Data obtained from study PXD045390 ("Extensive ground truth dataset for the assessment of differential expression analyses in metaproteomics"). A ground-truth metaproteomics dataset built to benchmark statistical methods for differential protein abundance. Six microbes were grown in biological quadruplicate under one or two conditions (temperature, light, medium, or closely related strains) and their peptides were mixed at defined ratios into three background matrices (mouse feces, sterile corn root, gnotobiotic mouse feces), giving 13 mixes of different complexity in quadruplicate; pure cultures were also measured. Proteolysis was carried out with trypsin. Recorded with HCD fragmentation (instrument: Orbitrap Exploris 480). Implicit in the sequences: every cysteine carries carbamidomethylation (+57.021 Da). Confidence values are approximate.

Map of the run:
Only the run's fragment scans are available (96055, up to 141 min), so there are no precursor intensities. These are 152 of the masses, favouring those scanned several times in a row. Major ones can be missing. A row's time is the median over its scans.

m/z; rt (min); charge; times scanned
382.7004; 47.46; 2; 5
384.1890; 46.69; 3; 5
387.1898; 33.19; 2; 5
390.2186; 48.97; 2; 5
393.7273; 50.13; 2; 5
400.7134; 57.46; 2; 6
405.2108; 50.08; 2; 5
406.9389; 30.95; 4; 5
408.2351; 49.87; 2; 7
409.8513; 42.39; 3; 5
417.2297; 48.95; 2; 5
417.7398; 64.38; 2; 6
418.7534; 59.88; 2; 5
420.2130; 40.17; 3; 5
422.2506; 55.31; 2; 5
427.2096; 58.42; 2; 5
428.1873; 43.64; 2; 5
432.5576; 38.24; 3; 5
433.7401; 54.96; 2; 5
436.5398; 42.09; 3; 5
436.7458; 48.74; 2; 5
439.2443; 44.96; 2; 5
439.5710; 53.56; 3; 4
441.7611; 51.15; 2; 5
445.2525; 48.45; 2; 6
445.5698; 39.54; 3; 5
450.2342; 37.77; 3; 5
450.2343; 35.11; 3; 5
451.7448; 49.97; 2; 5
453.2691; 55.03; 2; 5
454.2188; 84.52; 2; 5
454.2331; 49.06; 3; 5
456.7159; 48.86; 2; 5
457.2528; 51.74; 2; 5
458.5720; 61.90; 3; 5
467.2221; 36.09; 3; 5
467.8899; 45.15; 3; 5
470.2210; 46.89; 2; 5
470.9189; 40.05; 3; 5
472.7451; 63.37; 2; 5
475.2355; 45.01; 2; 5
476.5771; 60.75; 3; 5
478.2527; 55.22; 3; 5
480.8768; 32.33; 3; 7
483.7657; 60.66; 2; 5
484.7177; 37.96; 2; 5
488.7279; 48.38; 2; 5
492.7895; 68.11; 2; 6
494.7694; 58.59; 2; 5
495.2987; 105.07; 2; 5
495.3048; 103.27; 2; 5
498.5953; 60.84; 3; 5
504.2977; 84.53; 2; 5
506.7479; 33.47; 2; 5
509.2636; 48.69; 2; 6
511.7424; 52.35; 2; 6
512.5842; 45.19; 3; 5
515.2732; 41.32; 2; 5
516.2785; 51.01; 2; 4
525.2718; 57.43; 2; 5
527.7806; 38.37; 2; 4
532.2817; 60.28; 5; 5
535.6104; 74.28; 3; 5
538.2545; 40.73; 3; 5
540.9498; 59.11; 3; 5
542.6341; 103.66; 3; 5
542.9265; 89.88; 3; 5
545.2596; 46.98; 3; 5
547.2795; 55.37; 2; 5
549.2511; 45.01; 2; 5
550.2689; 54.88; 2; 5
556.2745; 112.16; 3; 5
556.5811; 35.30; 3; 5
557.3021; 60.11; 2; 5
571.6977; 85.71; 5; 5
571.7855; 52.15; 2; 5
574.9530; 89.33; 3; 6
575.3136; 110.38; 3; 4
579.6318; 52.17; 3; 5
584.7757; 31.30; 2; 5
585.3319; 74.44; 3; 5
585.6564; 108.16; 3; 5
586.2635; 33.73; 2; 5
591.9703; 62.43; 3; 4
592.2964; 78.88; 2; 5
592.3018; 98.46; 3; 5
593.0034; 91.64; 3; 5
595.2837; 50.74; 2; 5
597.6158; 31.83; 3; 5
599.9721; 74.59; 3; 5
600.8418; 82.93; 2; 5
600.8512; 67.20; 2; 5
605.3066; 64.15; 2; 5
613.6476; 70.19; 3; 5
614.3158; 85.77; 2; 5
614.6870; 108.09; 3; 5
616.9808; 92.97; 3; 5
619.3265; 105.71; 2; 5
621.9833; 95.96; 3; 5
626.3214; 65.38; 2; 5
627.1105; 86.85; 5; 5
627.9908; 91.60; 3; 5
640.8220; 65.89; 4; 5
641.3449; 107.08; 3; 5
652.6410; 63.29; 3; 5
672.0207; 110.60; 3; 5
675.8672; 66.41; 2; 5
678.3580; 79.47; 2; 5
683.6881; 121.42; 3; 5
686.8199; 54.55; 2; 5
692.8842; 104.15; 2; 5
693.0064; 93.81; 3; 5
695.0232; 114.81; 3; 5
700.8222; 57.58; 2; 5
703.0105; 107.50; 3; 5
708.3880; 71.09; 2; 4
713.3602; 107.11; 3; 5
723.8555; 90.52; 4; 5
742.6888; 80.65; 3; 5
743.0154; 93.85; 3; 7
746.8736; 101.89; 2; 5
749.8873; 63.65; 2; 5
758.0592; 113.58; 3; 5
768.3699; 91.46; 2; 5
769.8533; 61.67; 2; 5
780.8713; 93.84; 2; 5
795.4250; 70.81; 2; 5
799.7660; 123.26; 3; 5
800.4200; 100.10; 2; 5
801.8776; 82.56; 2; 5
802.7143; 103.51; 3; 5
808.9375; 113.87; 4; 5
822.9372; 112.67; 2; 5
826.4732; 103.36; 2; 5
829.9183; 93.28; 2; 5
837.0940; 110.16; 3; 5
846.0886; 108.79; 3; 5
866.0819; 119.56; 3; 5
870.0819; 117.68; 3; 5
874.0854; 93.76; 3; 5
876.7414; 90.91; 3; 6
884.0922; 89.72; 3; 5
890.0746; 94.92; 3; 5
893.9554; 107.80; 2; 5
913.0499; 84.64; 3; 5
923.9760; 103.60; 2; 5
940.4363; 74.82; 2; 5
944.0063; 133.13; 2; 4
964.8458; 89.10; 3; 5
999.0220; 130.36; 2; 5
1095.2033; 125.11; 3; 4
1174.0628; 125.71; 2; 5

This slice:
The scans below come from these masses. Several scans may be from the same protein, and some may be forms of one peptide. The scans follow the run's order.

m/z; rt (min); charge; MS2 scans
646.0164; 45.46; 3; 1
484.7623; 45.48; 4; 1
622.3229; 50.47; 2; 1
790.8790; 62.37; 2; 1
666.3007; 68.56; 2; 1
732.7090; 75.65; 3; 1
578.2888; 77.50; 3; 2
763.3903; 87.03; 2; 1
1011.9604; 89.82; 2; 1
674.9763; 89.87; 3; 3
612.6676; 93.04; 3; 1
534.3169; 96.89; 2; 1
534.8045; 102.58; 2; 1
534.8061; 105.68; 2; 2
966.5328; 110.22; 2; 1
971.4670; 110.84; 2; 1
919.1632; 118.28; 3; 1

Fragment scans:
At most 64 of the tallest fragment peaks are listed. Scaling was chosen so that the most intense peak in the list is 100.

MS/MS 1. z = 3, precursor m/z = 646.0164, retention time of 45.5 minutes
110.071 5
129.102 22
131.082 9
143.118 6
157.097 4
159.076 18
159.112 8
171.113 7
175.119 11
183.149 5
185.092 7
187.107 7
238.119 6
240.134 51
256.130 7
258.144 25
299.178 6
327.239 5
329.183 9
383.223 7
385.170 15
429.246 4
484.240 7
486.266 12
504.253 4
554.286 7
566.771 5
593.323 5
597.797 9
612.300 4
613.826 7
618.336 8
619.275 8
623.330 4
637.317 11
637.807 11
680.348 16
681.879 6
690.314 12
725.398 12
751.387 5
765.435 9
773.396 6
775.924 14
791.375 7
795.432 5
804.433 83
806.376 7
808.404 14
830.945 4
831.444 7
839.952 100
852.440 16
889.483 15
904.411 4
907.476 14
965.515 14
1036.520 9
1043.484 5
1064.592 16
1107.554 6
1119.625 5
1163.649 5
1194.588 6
Top hit: ASVAGTSSRPVASPAHALTR
Conf.: almost certain, 99%
Next best: nothing close
Assigned peaks:
ion	m/z
y1	175.119
y5^2+	299.178
y7	765.435
y7^2+	383.223
y11	1119.625
y13^2+	681.879
y14^2+	725.398
y15^2+	775.924
y16^2+	804.433
y17^2+	839.952
y18^2+	889.483
y18^3+	593.323
b2	159.076
b3	258.144
b4	329.183
b18^2+	830.945
y16-18^2+	795.432
y17-17^2+	831.444
b3-18	240.134
a2	131.082
internal-VA-28	143.118
internal-SP-28	157.097
internal-SV-28	159.112
internal-VA	171.113
internal-SP	185.092
internal-SV	187.107
internal-ASP-18	238.119
internal-ASP	256.130
Imm-H	110.071

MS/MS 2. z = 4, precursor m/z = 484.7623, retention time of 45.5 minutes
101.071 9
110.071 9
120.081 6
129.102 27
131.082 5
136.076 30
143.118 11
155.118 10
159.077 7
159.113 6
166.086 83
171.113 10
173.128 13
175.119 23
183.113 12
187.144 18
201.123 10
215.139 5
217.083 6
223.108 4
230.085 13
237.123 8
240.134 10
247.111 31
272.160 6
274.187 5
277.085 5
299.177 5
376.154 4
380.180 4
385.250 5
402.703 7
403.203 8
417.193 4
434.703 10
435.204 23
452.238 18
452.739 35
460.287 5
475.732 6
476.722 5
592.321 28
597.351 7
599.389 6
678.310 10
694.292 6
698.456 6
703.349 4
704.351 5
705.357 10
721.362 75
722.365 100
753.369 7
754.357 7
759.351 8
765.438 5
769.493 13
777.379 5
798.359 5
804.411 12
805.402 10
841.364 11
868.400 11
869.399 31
The same neutral mass as scan 1, in a different charge state and at about the same time. The peaks in common include scan 1's b2, y1, y5^2+ and y7.
Top hit: ASVAGTSSRPVASPAHALTR
Conf.: highly likely, 90%
Next best: nothing close
Assigned peaks:
ion	m/z
y1	175.119
y4	460.287
y5	597.351
y5^2+	299.177
y7	765.438
b2	159.077
b3-18	240.134
a2	131.082
Imm-H	110.071
Looks chimeric with: VM[+15.9949]EGNFVR (2+), giving b2 247.111, y2 274.187, b3 376.154, y5 592.321, b6 694.292, y6 721.362, y7 868.400

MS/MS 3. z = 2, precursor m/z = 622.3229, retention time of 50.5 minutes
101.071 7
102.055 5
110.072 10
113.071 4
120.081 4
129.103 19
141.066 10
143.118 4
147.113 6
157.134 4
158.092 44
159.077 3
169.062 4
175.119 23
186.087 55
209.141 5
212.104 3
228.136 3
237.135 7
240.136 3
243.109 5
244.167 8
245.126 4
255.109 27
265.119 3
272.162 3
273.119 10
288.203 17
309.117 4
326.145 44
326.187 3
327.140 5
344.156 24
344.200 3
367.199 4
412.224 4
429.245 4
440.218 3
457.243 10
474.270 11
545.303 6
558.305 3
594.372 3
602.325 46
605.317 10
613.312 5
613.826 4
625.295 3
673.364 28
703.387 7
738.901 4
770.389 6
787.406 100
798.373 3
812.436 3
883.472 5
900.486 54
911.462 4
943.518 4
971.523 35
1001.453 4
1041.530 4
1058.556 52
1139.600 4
Top hit: NASAINAGAGEIR
Conf.: almost certain, 99%
Next best: nothing close
Assigned peaks:
ion	m/z
y1	175.119
y2	288.203
y4	474.270
y5	545.303
y6	602.325
y7	673.364
y8	787.406
y9	900.486
y10	971.523
y11	1058.556
b2	186.087
b3	273.119
b4	344.156
b5	457.243
b9	770.389
y9-17	883.472
y11-17	1041.530
b2-17	169.062
b3-18	255.109
b4-18	326.145
b5-17	440.218
b7-17	625.295
a2	158.092
a3	245.126
a5	429.245
prec-18^2+	613.312
internal-AS-18	141.066
internal-AS	159.077
internal-IN	228.136
internal-NAG	243.109
internal-SAI	272.162
Imm-E	102.055

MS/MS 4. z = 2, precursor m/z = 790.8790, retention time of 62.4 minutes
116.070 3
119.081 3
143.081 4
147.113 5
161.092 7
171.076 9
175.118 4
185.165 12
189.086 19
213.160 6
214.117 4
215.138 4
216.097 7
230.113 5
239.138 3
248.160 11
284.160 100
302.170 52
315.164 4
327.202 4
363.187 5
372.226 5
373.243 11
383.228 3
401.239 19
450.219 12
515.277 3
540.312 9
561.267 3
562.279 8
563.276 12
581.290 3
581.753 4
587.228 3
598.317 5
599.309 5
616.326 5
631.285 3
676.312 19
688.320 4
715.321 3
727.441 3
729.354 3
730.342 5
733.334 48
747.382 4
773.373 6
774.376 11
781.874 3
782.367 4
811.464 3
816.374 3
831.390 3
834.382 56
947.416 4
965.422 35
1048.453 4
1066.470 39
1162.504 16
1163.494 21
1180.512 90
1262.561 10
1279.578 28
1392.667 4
Top hit: STLVNTMTGPESDTK
Conf.: almost certain, 99%
Next best: nothing close
Assigned peaks:
ion	m/z
y1	147.113
y2	248.160
y3	363.187
y4	450.219
y6	676.312
y7	733.334
y8	834.382
y9	965.422
y10	1066.470
y11	1180.512
y12	1279.578
y13	1392.667
b2	189.086
b3	302.170
b4	401.239
b5	515.277
b6	616.326
y7-18	715.321
y8-18	816.374
y9-18	947.416
y10-18	1048.453
y11-18	1162.504
y11-17	1163.494
y11-18^2+	581.753
y12-17	1262.561
y12-18^2+	631.285
y13-17^2+	688.320
b2-18	171.076
b3-18	284.160
b4-18	383.228
b6-18	598.317
b7-18	729.354
b7-17	730.342
b8-17	831.390
a2	161.092
a4	373.243
prec-18^2+	781.874
prec-17^2+	782.367
internal-LV-28	185.165
internal-LV	213.160
internal-VN	214.117
internal-TL	215.138
internal-NT	216.097
internal-VNT	315.164
internal-LVN	327.202

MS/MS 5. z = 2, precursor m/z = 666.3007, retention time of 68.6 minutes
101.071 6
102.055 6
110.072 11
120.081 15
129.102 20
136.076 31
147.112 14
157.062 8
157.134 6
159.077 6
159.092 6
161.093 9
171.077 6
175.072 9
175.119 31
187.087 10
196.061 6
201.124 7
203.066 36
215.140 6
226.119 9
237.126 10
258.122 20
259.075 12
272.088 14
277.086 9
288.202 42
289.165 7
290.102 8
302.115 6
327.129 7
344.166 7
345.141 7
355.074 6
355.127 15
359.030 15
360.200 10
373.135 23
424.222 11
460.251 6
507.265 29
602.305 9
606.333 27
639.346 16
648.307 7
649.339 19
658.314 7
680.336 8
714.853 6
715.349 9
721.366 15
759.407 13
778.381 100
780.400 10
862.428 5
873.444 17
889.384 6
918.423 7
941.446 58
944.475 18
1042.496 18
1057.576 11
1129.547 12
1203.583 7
Top hit: SDSTYGDVFANR
Conf.: almost certain, 99%
Next best: nothing close
Assigned peaks:
ion	m/z
y1	175.119
y2	289.165
y3	360.200
y4	507.265
y5	606.333
y6	721.366
y7	778.381
y8	941.446
y9	1042.496
y10	1129.547
b2	203.066
b3	290.102
b3-18	272.088
b4-18	373.135
a2	175.072
Imm-F	120.081
Imm-Y	136.076

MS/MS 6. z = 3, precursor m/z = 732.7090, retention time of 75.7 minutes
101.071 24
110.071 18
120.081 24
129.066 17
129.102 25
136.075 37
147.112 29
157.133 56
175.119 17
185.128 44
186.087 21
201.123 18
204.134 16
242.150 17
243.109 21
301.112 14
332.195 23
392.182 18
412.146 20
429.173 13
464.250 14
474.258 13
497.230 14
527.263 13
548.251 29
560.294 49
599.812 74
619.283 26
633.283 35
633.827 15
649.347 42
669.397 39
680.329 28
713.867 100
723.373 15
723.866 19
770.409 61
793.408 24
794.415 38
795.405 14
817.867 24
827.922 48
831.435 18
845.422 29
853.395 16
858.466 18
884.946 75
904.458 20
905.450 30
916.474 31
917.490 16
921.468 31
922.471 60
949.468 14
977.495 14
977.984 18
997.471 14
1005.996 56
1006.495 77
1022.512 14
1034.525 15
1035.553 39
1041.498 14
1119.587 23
Top hit: LAGGQNDIEVPAVERGDEIGR with an M+1 precursor
Conf.: almost certain, 98%
Next best: nothing close
Assigned peaks:
ion	m/z
y1	175.119
y11^2+	599.812
y12^2+	649.347
y13^2+	713.867
y14^2+	770.409
y15^2+	827.922
y16^2+	884.946
y19^2+	1005.996
b2	185.128
b3	242.150
y19-17^2+	997.471
b16-17^2+	795.405
a2	157.133
internal-AGG	186.087
internal-GGQ	243.109
Imm-Q	101.071
y19^2+ isotope	1006.495

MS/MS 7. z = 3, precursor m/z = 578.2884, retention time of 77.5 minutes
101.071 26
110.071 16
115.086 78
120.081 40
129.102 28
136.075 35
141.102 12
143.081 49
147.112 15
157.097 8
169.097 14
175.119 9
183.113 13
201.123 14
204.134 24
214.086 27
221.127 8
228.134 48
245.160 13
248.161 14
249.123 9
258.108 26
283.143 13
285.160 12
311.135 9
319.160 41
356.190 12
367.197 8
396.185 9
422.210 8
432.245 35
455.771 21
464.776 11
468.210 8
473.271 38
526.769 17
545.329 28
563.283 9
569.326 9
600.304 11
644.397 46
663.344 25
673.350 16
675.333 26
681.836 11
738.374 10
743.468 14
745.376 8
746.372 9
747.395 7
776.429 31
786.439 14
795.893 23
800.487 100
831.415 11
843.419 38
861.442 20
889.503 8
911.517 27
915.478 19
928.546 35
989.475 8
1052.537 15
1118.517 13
Top hit: AADLYFHELAEPQTK
Conf.: almost certain, 99%
Next best: nothing close
Assigned peaks:
ion	m/z
y1	147.112
y2	248.161
y4	473.271
y6	673.350
y7	786.439
y8	915.478
y9	1052.537
y9^2+	526.769
y10^2+	600.304
y11^2+	681.836
y12^2+	738.374
y13^2+	795.893
y14^2+	831.415
b2	143.081
b3	258.108
y1-18	129.102
y4-18^2+	228.134
a2	115.086
Imm-Q	101.071
Imm-H	110.071
Imm-F	120.081
Imm-Y	136.075
Looks chimeric with: HSVEPILLPAPTSQKD (3+), giving b6 663.344, y6 675.333, b7 776.429, y8 843.419

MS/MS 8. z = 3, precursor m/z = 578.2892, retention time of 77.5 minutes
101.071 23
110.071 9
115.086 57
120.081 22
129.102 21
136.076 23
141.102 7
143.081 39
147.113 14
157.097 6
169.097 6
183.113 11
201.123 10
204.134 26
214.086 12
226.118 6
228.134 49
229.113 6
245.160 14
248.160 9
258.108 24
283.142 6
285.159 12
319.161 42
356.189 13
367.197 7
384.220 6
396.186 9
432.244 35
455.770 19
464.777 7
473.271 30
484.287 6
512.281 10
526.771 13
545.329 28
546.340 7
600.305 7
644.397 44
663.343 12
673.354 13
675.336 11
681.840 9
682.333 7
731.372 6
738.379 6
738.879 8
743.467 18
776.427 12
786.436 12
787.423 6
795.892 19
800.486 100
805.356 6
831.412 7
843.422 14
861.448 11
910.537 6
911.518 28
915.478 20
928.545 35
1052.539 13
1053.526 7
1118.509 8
Same precursor as scan 7 and at about the same time. Recurring here: scan 7's y8, y9, y9^2+, y10^2+, y11^2+, y12^2+, y13^2+ and y14^2+.
Top hit: AADLYFHELAEPQTK
Conf.: almost certain, 99%
Next best: nothing close
Assigned peaks:
ion	m/z
y1	147.113
y2	248.160
y4	473.271
y6	673.354
y7	786.436
y8	915.478
y9	1052.539
y9^2+	526.771
y10^2+	600.305
y11^2+	681.840
y12^2+	738.379
y13^2+	795.892
y14^2+	831.412
b2	143.081
b3	258.108
y1-18	129.102
y4-18^2+	228.134
a2	115.086
Imm-Q	101.071
Imm-H	110.071
Imm-F	120.081
Imm-Y	136.076
y12^2+ isotope	738.879

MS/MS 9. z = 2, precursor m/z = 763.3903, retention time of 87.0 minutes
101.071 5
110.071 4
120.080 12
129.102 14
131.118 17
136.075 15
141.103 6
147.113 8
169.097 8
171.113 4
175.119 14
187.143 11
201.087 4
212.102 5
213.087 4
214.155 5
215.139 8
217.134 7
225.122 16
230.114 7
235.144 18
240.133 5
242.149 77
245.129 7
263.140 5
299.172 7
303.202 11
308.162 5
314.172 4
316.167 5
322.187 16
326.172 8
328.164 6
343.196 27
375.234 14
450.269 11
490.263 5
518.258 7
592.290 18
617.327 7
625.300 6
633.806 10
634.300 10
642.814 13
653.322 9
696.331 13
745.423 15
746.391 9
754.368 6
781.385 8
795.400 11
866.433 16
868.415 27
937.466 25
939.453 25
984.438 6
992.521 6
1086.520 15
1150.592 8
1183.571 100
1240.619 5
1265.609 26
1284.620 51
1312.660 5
Top hit: IQTPFASQYDSLR
Conf.: about even, 50%
Next best: LQTPFASQYDSLR [about even, 50%]
Mass alone cannot separate the I and L versions.
Assigned peaks, taking the likeliest candidate:
ion	m/z
y1	175.119
y3	375.234
y4	490.263
y5	653.322
y6	781.385
y7	868.415
y8	939.453
y9	1086.520
y10	1183.571
y10^2+	592.290
y11	1284.620
y11^2+	642.814
b2	242.149
b3	343.196
y11-18^2+	633.806
y11-17^2+	634.300
b2-17	225.122
b3-17	326.172
a2	214.155
internal-QT-18	212.102
internal-PF-28	217.134
internal-QT	230.114
internal-PF	245.129
internal-PFA	316.167
Imm-Q	101.071
Imm-F	120.080
Imm-Y	136.075

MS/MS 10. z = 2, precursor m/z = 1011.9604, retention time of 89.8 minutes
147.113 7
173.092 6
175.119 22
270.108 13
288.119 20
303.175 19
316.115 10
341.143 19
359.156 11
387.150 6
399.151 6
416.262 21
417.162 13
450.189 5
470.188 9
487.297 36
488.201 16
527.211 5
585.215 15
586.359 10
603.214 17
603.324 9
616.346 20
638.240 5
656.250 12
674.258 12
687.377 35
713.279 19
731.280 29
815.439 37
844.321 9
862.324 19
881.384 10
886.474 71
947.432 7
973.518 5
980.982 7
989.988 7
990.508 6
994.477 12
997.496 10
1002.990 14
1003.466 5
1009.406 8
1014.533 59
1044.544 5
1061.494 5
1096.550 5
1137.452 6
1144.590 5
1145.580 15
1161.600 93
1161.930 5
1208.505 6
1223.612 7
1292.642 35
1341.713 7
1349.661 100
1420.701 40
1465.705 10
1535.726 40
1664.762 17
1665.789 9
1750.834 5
Top hit: ADTAEDAGMFQAQAEALQR
Conf.: almost certain, 99%
Next best: nothing close
Assigned peaks:
ion	m/z
y1	175.119
y2	303.175
y3	416.262
y4	487.297
y5	616.346
y6	687.377
y7	815.439
y8	886.474
y9	1014.533
y10	1161.600
y11	1292.642
y12	1349.661
y13	1420.701
y14	1535.726
y15	1664.762
b3	288.119
b4	359.156
b5	488.201
b7	674.258
b8	731.280
b9	862.324
b11	1137.452
y9-17	997.496
b3-18	270.108
b4-18	341.143
b5-18	470.188
b6-18	585.215
b7-18	656.250
b8-18	713.279
b9-18	844.321
internal-TA	173.092
internal-AED	316.115
internal-AEDA	387.150
internal-DTAE	417.162
Looks chimeric with: SPSAFDQQTVSACSDGGPVTAEQISQNVR (3+), giving y5 603.324, y9 1044.544, b10 1061.494, y12 1341.713

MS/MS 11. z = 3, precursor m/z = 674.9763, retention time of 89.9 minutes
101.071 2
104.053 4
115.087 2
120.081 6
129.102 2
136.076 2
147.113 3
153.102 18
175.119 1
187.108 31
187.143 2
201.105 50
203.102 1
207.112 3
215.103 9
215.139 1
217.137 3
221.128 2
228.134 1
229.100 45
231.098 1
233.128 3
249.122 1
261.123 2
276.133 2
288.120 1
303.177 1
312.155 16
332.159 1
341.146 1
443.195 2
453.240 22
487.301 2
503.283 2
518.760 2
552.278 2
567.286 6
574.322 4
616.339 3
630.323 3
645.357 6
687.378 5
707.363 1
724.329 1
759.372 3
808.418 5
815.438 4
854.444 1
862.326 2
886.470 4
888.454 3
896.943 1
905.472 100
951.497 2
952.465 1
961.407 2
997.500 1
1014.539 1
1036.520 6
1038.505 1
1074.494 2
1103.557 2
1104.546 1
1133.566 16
Same neutral mass as scan 10, at another charge and at about the same time. Shared peaks include scan 10's y1, y2, y4, y5, y6, y7, y8 and y9.
Top hit: ADTAEDAGMFQAQAEALQR
Conf.: highly likely, 90%
Next best: nothing close
Assigned peaks:
ion	m/z
y1	175.119
y2	303.177
y4	487.301
y5	616.339
y6	687.378
y7	815.438
y8	886.470
y9	1014.539
b3	288.120
b9	862.326
y9-17	997.500
y14-18^2+	759.372
b4-18	341.146
Imm-Q	101.071
Imm-M	104.053
Imm-F	120.081
Looks chimeric with: DVPMPYAANLEK (2+), giving y1 147.113, b2 215.103, b3 312.155, b4 443.195, y4 503.283, y5 574.322, y6 645.357, y7 808.418, y8 905.472, y9 1036.520, y10 1133.566

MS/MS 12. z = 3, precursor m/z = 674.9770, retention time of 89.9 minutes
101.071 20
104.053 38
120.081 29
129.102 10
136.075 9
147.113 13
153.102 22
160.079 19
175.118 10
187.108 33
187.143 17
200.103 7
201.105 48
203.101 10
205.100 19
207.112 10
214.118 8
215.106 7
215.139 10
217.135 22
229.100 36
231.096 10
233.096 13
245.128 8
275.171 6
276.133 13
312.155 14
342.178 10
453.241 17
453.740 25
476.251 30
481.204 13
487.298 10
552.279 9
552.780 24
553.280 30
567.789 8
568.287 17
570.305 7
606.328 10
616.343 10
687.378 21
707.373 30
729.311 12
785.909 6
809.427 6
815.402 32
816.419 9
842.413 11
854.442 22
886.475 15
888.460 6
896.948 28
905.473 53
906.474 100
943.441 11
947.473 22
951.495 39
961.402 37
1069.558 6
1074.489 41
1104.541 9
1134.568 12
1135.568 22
Same precursor as scan 11 and at about the same time. The peaks in common include scan 11's y1, y4, y5, y6 and y8.
Top hit: ADTAEDAGMFQAQAEALQR
Conf.: highly likely, 90%
Next best: nothing close
Assigned peaks:
ion	m/z
y1	175.118
y4	487.298
y5	616.343
y6	687.378
y8	886.475
Imm-Q	101.071
Imm-M	104.053
Imm-F	120.081

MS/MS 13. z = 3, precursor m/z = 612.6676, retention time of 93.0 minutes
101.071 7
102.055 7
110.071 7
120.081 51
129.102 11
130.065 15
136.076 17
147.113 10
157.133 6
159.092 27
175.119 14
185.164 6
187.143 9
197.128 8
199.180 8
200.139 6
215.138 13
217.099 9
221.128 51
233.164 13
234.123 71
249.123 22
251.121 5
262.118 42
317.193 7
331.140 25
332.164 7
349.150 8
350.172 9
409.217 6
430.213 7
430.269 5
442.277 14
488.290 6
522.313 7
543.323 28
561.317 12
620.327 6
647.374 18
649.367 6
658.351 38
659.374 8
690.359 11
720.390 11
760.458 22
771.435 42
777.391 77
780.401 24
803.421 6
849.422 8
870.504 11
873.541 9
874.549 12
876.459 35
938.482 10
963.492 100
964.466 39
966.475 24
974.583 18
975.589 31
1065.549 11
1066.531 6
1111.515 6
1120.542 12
Top hit: SLHAISGGGWVIDTPGIR
Conf.: highly likely, 90%
Next best: nothing close
Assigned peaks:
ion	m/z
y1	175.119
y4	442.277
y5	543.323
y6	658.351
y7	771.435
y8	870.504
b4	409.217
b9	780.401
b10	966.475
b11	1065.549
a10	938.482
Imm-H	110.071
Imm-W	159.092
Looks chimeric with: NFSVSEMLAAR (2+), giving b2 262.118, y3 317.193, b3 349.150, y5 561.317, y6 690.359, y7 777.391, y8 876.459, y9 963.492

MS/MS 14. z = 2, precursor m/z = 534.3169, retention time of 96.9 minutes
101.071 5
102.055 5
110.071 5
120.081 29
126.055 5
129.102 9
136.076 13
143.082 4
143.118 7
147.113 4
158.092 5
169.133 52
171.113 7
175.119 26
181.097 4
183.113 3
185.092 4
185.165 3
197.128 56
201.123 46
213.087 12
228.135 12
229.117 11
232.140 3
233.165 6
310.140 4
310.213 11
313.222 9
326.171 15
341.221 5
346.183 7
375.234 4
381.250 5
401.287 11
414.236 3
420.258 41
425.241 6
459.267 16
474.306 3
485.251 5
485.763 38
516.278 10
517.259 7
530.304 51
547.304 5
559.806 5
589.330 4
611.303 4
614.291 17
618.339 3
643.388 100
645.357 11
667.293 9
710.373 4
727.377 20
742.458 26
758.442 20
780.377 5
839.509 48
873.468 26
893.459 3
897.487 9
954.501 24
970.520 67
Top hit: DLPVIALNGR
Conf.: almost certain, 99%
Next best: nothing close
Assigned peaks:
ion	m/z
y1	175.119
y2	232.140
y3	346.183
y4	459.267
y5	530.304
y6	643.388
y7	742.458
y8	839.509
y8^2+	420.258
b2	229.117
b3	326.171
b4	425.241
y1-17	158.092
a2	201.123
internal-PV-28	169.133
internal-PV	197.128
internal-LPV	310.213
internal-PVIA	381.250
Looks chimeric with: LGGLIEFYR (2+), giving b2 171.113, b3 228.135, y3 485.251, y4 614.291, y5 727.377, y7 897.487, y8 954.501

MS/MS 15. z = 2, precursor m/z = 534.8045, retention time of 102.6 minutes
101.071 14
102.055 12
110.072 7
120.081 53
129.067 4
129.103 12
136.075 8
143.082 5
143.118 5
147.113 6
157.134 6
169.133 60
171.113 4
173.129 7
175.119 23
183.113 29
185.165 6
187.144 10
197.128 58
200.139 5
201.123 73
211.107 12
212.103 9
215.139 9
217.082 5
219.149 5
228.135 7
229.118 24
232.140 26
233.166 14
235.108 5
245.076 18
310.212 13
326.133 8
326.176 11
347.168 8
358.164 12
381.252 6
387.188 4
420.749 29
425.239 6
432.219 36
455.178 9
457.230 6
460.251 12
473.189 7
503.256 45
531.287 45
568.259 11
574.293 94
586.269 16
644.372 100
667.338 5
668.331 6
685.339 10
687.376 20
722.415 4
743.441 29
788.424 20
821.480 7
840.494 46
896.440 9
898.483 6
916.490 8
Compared with scan 14, the neutral mass is about 0.98 Da heavier. Shared peaks include that scan's b2, b4, y1 and y2. Moved by the same mass: that scan's y4 to 460.251, y5 to 531.287, y6 to 644.372, y7 to 743.441, y8 to 840.494.
Top hit: DLPVIALN[+0.9840]GR
Conf.: almost certain, 99%
Next best: nothing close
Assigned peaks:
ion	m/z
y1	175.119
y2	232.140
y3	347.168
y4	460.251
y5	531.287
y6	644.372
y7	743.441
y8	840.494
y8^2+	420.749
b2	229.118
b4	425.239
b2-18	211.107
a2	201.123
internal-LPV	310.212
internal-PVIA	381.252

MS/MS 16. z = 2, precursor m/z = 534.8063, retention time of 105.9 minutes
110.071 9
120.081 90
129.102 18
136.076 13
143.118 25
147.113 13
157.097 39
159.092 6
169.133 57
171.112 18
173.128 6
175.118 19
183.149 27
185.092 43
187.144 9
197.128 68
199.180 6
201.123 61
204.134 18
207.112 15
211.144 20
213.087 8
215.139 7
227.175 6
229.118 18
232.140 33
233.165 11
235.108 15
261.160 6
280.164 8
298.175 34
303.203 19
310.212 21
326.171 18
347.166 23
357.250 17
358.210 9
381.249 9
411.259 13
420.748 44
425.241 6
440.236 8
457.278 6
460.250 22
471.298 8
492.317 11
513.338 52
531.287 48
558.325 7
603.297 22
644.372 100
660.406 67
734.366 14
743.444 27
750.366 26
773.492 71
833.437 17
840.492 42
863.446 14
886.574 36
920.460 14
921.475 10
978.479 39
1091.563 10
Same precursor as scan 15, but 3 min later. The peaks in common include scan 15's y2, y3, y4, y5, y6, y7, y8 and y8^2+.
Top hit: DLPVIALN[+0.9840]GR
Conf.: almost certain, 99%
Next best: nothing close
Assigned peaks:
ion	m/z
y1	175.118
y2	232.140
y3	347.166
y4	460.250
y5	531.287
y6	644.372
y7	743.444
y8	840.492
y8^2+	420.748
b2	229.118
b3	326.171
b4	425.241
a2	201.123
a3	298.175
internal-LPV	310.212
internal-PVIA	381.249

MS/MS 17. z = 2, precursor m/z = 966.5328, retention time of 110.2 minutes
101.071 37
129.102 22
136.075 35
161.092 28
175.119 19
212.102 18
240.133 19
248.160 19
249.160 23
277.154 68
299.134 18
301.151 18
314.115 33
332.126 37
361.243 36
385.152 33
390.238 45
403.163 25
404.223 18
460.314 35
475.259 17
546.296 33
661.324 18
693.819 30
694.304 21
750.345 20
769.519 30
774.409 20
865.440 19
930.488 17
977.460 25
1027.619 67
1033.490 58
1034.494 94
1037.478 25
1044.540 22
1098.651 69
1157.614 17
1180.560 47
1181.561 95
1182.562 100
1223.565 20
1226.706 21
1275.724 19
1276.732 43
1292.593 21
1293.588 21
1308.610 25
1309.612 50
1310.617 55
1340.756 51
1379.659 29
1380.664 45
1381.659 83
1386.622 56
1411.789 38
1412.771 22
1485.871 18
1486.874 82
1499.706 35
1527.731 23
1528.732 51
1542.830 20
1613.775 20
Top hit: YLIMANQAGSNPVIVLTK
Conf.: almost certain, 99%
Next best: nothing close
Assigned peaks:
ion	m/z
y2	248.160
y3	361.243
y4	460.314
y7	769.519
y10	1027.619
y11	1098.651
y12	1226.706
y13	1340.756
y14	1411.789
y15	1542.830
b2	277.154
b3	390.238
y1-18	129.102
a2	249.160
internal-SNP	299.134
Imm-Q	101.071
Imm-Y	136.075
Looks chimeric with: EMAAFAQFGSDLDAATQR (2+), giving y1 175.119, b3 332.126, b4 403.163, y3 404.223, y4 475.259, y5 546.296, y6 661.324, y7 774.409, y10 1033.490, y11 1180.560, y12 1308.610, y13 1379.659

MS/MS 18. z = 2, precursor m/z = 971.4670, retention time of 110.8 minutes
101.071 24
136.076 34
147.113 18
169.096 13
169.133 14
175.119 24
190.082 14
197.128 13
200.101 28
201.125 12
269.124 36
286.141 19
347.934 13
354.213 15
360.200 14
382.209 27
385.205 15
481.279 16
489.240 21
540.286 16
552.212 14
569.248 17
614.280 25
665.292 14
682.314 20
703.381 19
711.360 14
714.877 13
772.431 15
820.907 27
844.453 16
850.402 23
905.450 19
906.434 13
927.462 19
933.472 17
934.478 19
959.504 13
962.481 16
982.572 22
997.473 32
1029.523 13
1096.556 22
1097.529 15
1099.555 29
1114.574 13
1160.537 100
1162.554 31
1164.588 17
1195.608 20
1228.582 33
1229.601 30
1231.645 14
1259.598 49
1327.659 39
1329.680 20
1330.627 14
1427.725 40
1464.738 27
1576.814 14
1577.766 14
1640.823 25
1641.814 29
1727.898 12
Top hit: unidentified

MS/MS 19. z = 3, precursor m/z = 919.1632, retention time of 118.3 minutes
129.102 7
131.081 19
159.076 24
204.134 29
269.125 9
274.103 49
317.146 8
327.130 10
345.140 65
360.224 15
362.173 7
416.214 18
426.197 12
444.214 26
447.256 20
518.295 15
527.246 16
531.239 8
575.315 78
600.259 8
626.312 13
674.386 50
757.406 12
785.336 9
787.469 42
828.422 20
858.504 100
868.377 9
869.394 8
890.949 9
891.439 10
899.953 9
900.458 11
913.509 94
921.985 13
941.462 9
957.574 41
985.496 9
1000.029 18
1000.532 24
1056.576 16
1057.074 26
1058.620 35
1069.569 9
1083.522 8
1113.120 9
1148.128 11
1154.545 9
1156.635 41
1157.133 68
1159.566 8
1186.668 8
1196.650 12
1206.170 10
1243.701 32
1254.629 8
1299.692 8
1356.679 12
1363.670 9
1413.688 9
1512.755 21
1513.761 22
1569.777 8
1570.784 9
Top hit: SADAVSLLRPWCGVGQTVALVGASGVGK
Conf.: highly likely, 90%
Next best: nothing close
Assigned peaks:
ion	m/z
y2	204.134
y4	360.224
y5	447.256
y6	518.295
y7	575.315
y8	674.386
y9	787.469
y10	858.504
y11	957.574
y12	1058.620
y13	1186.668
y14	1243.701
y19^2+	921.985
y20^2+	1000.029
y21^2+	1056.576
y22^2+	1113.120
y23^2+	1156.635
y24^2+	1206.170
b2	159.076
b3	274.103
b4	345.140
b5	444.214
b6	531.239
b8	757.406
b9	913.509
b11	1196.650
b12	1356.679
b13	1413.688
b14	1512.755
b15	1569.777
b17^2+	899.953
y1-18	129.102
y23-17^2+	1148.128
b4-18	327.130
b5-18	426.197
b7-18	626.312
b17-18^2+	890.949
b17-17^2+	891.439
a2	131.081
a4	317.146
a5	416.214
internal-PWCGV	600.259
b17^2+ isotope	900.458
y20^2+ isotope	1000.532
y21^2+ isotope	1057.074
y23^2+ isotope	1157.133
b14 isotope	1513.761
b15 isotope	1570.784

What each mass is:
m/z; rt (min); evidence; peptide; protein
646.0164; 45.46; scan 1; ASVAGTSSRPVASPAHALTR; mcpK
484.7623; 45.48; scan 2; ASVAGTSSRPVASPAHALTR; mcpK
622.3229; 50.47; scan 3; NASAINAGAGEIR; mcpK
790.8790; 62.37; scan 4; STLVNTMTGPESDTK; rsgA
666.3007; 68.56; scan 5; SDSTYGDVFANR; mcpK
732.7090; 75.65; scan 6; LAGGQNDIEVPAVERGDEIGR with an M+1 precursor; mcpK
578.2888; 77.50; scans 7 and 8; AADLYFHELAEPQTK; mcpK
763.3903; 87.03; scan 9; IQTPFASQYDSLR (I or L uncertain); mcpK
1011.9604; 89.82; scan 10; ADTAEDAGMFQAQAEALQR; rsgA
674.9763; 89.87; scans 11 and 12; ADTAEDAGMFQAQAEALQR; rsgA
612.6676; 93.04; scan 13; SLHAISGGGWVIDTPGIR; rsgA
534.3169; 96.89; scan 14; DLPVIALNGR; rsgA
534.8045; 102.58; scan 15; DLPVIALN[+0.9840]GR; rsgA
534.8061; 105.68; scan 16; DLPVIALN[+0.9840]GR; rsgA
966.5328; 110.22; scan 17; YLIMANQAGSNPVIVLTK; rsgA
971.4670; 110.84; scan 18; unknown; -
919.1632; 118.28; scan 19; SADAVSLLRPWCGVGQTVALVGASGVGK; rsgA

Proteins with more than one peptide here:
- Scans 1, 2, 3, 5, 6, 7, 8 and 9: 6 peptides of Probable MCP type chemoreceptor (mcpK, Q1MKN5, Rhizobium johnstonii). These scans cover residues 113-124, 154-168, 264-284, 354-366, 386-398 and 639-658 of its 682 residues.
- Scans 4, 10, 11, 12, 13, 14, 15, 16, 17 and 19: 6 peptides of Small ribosomal subunit biogenesis GTPase RsgA (rsgA, Q1M8K3, Rhizobium johnstonii). These scans cover residues 143-232 and 253-270 of its 355 residues.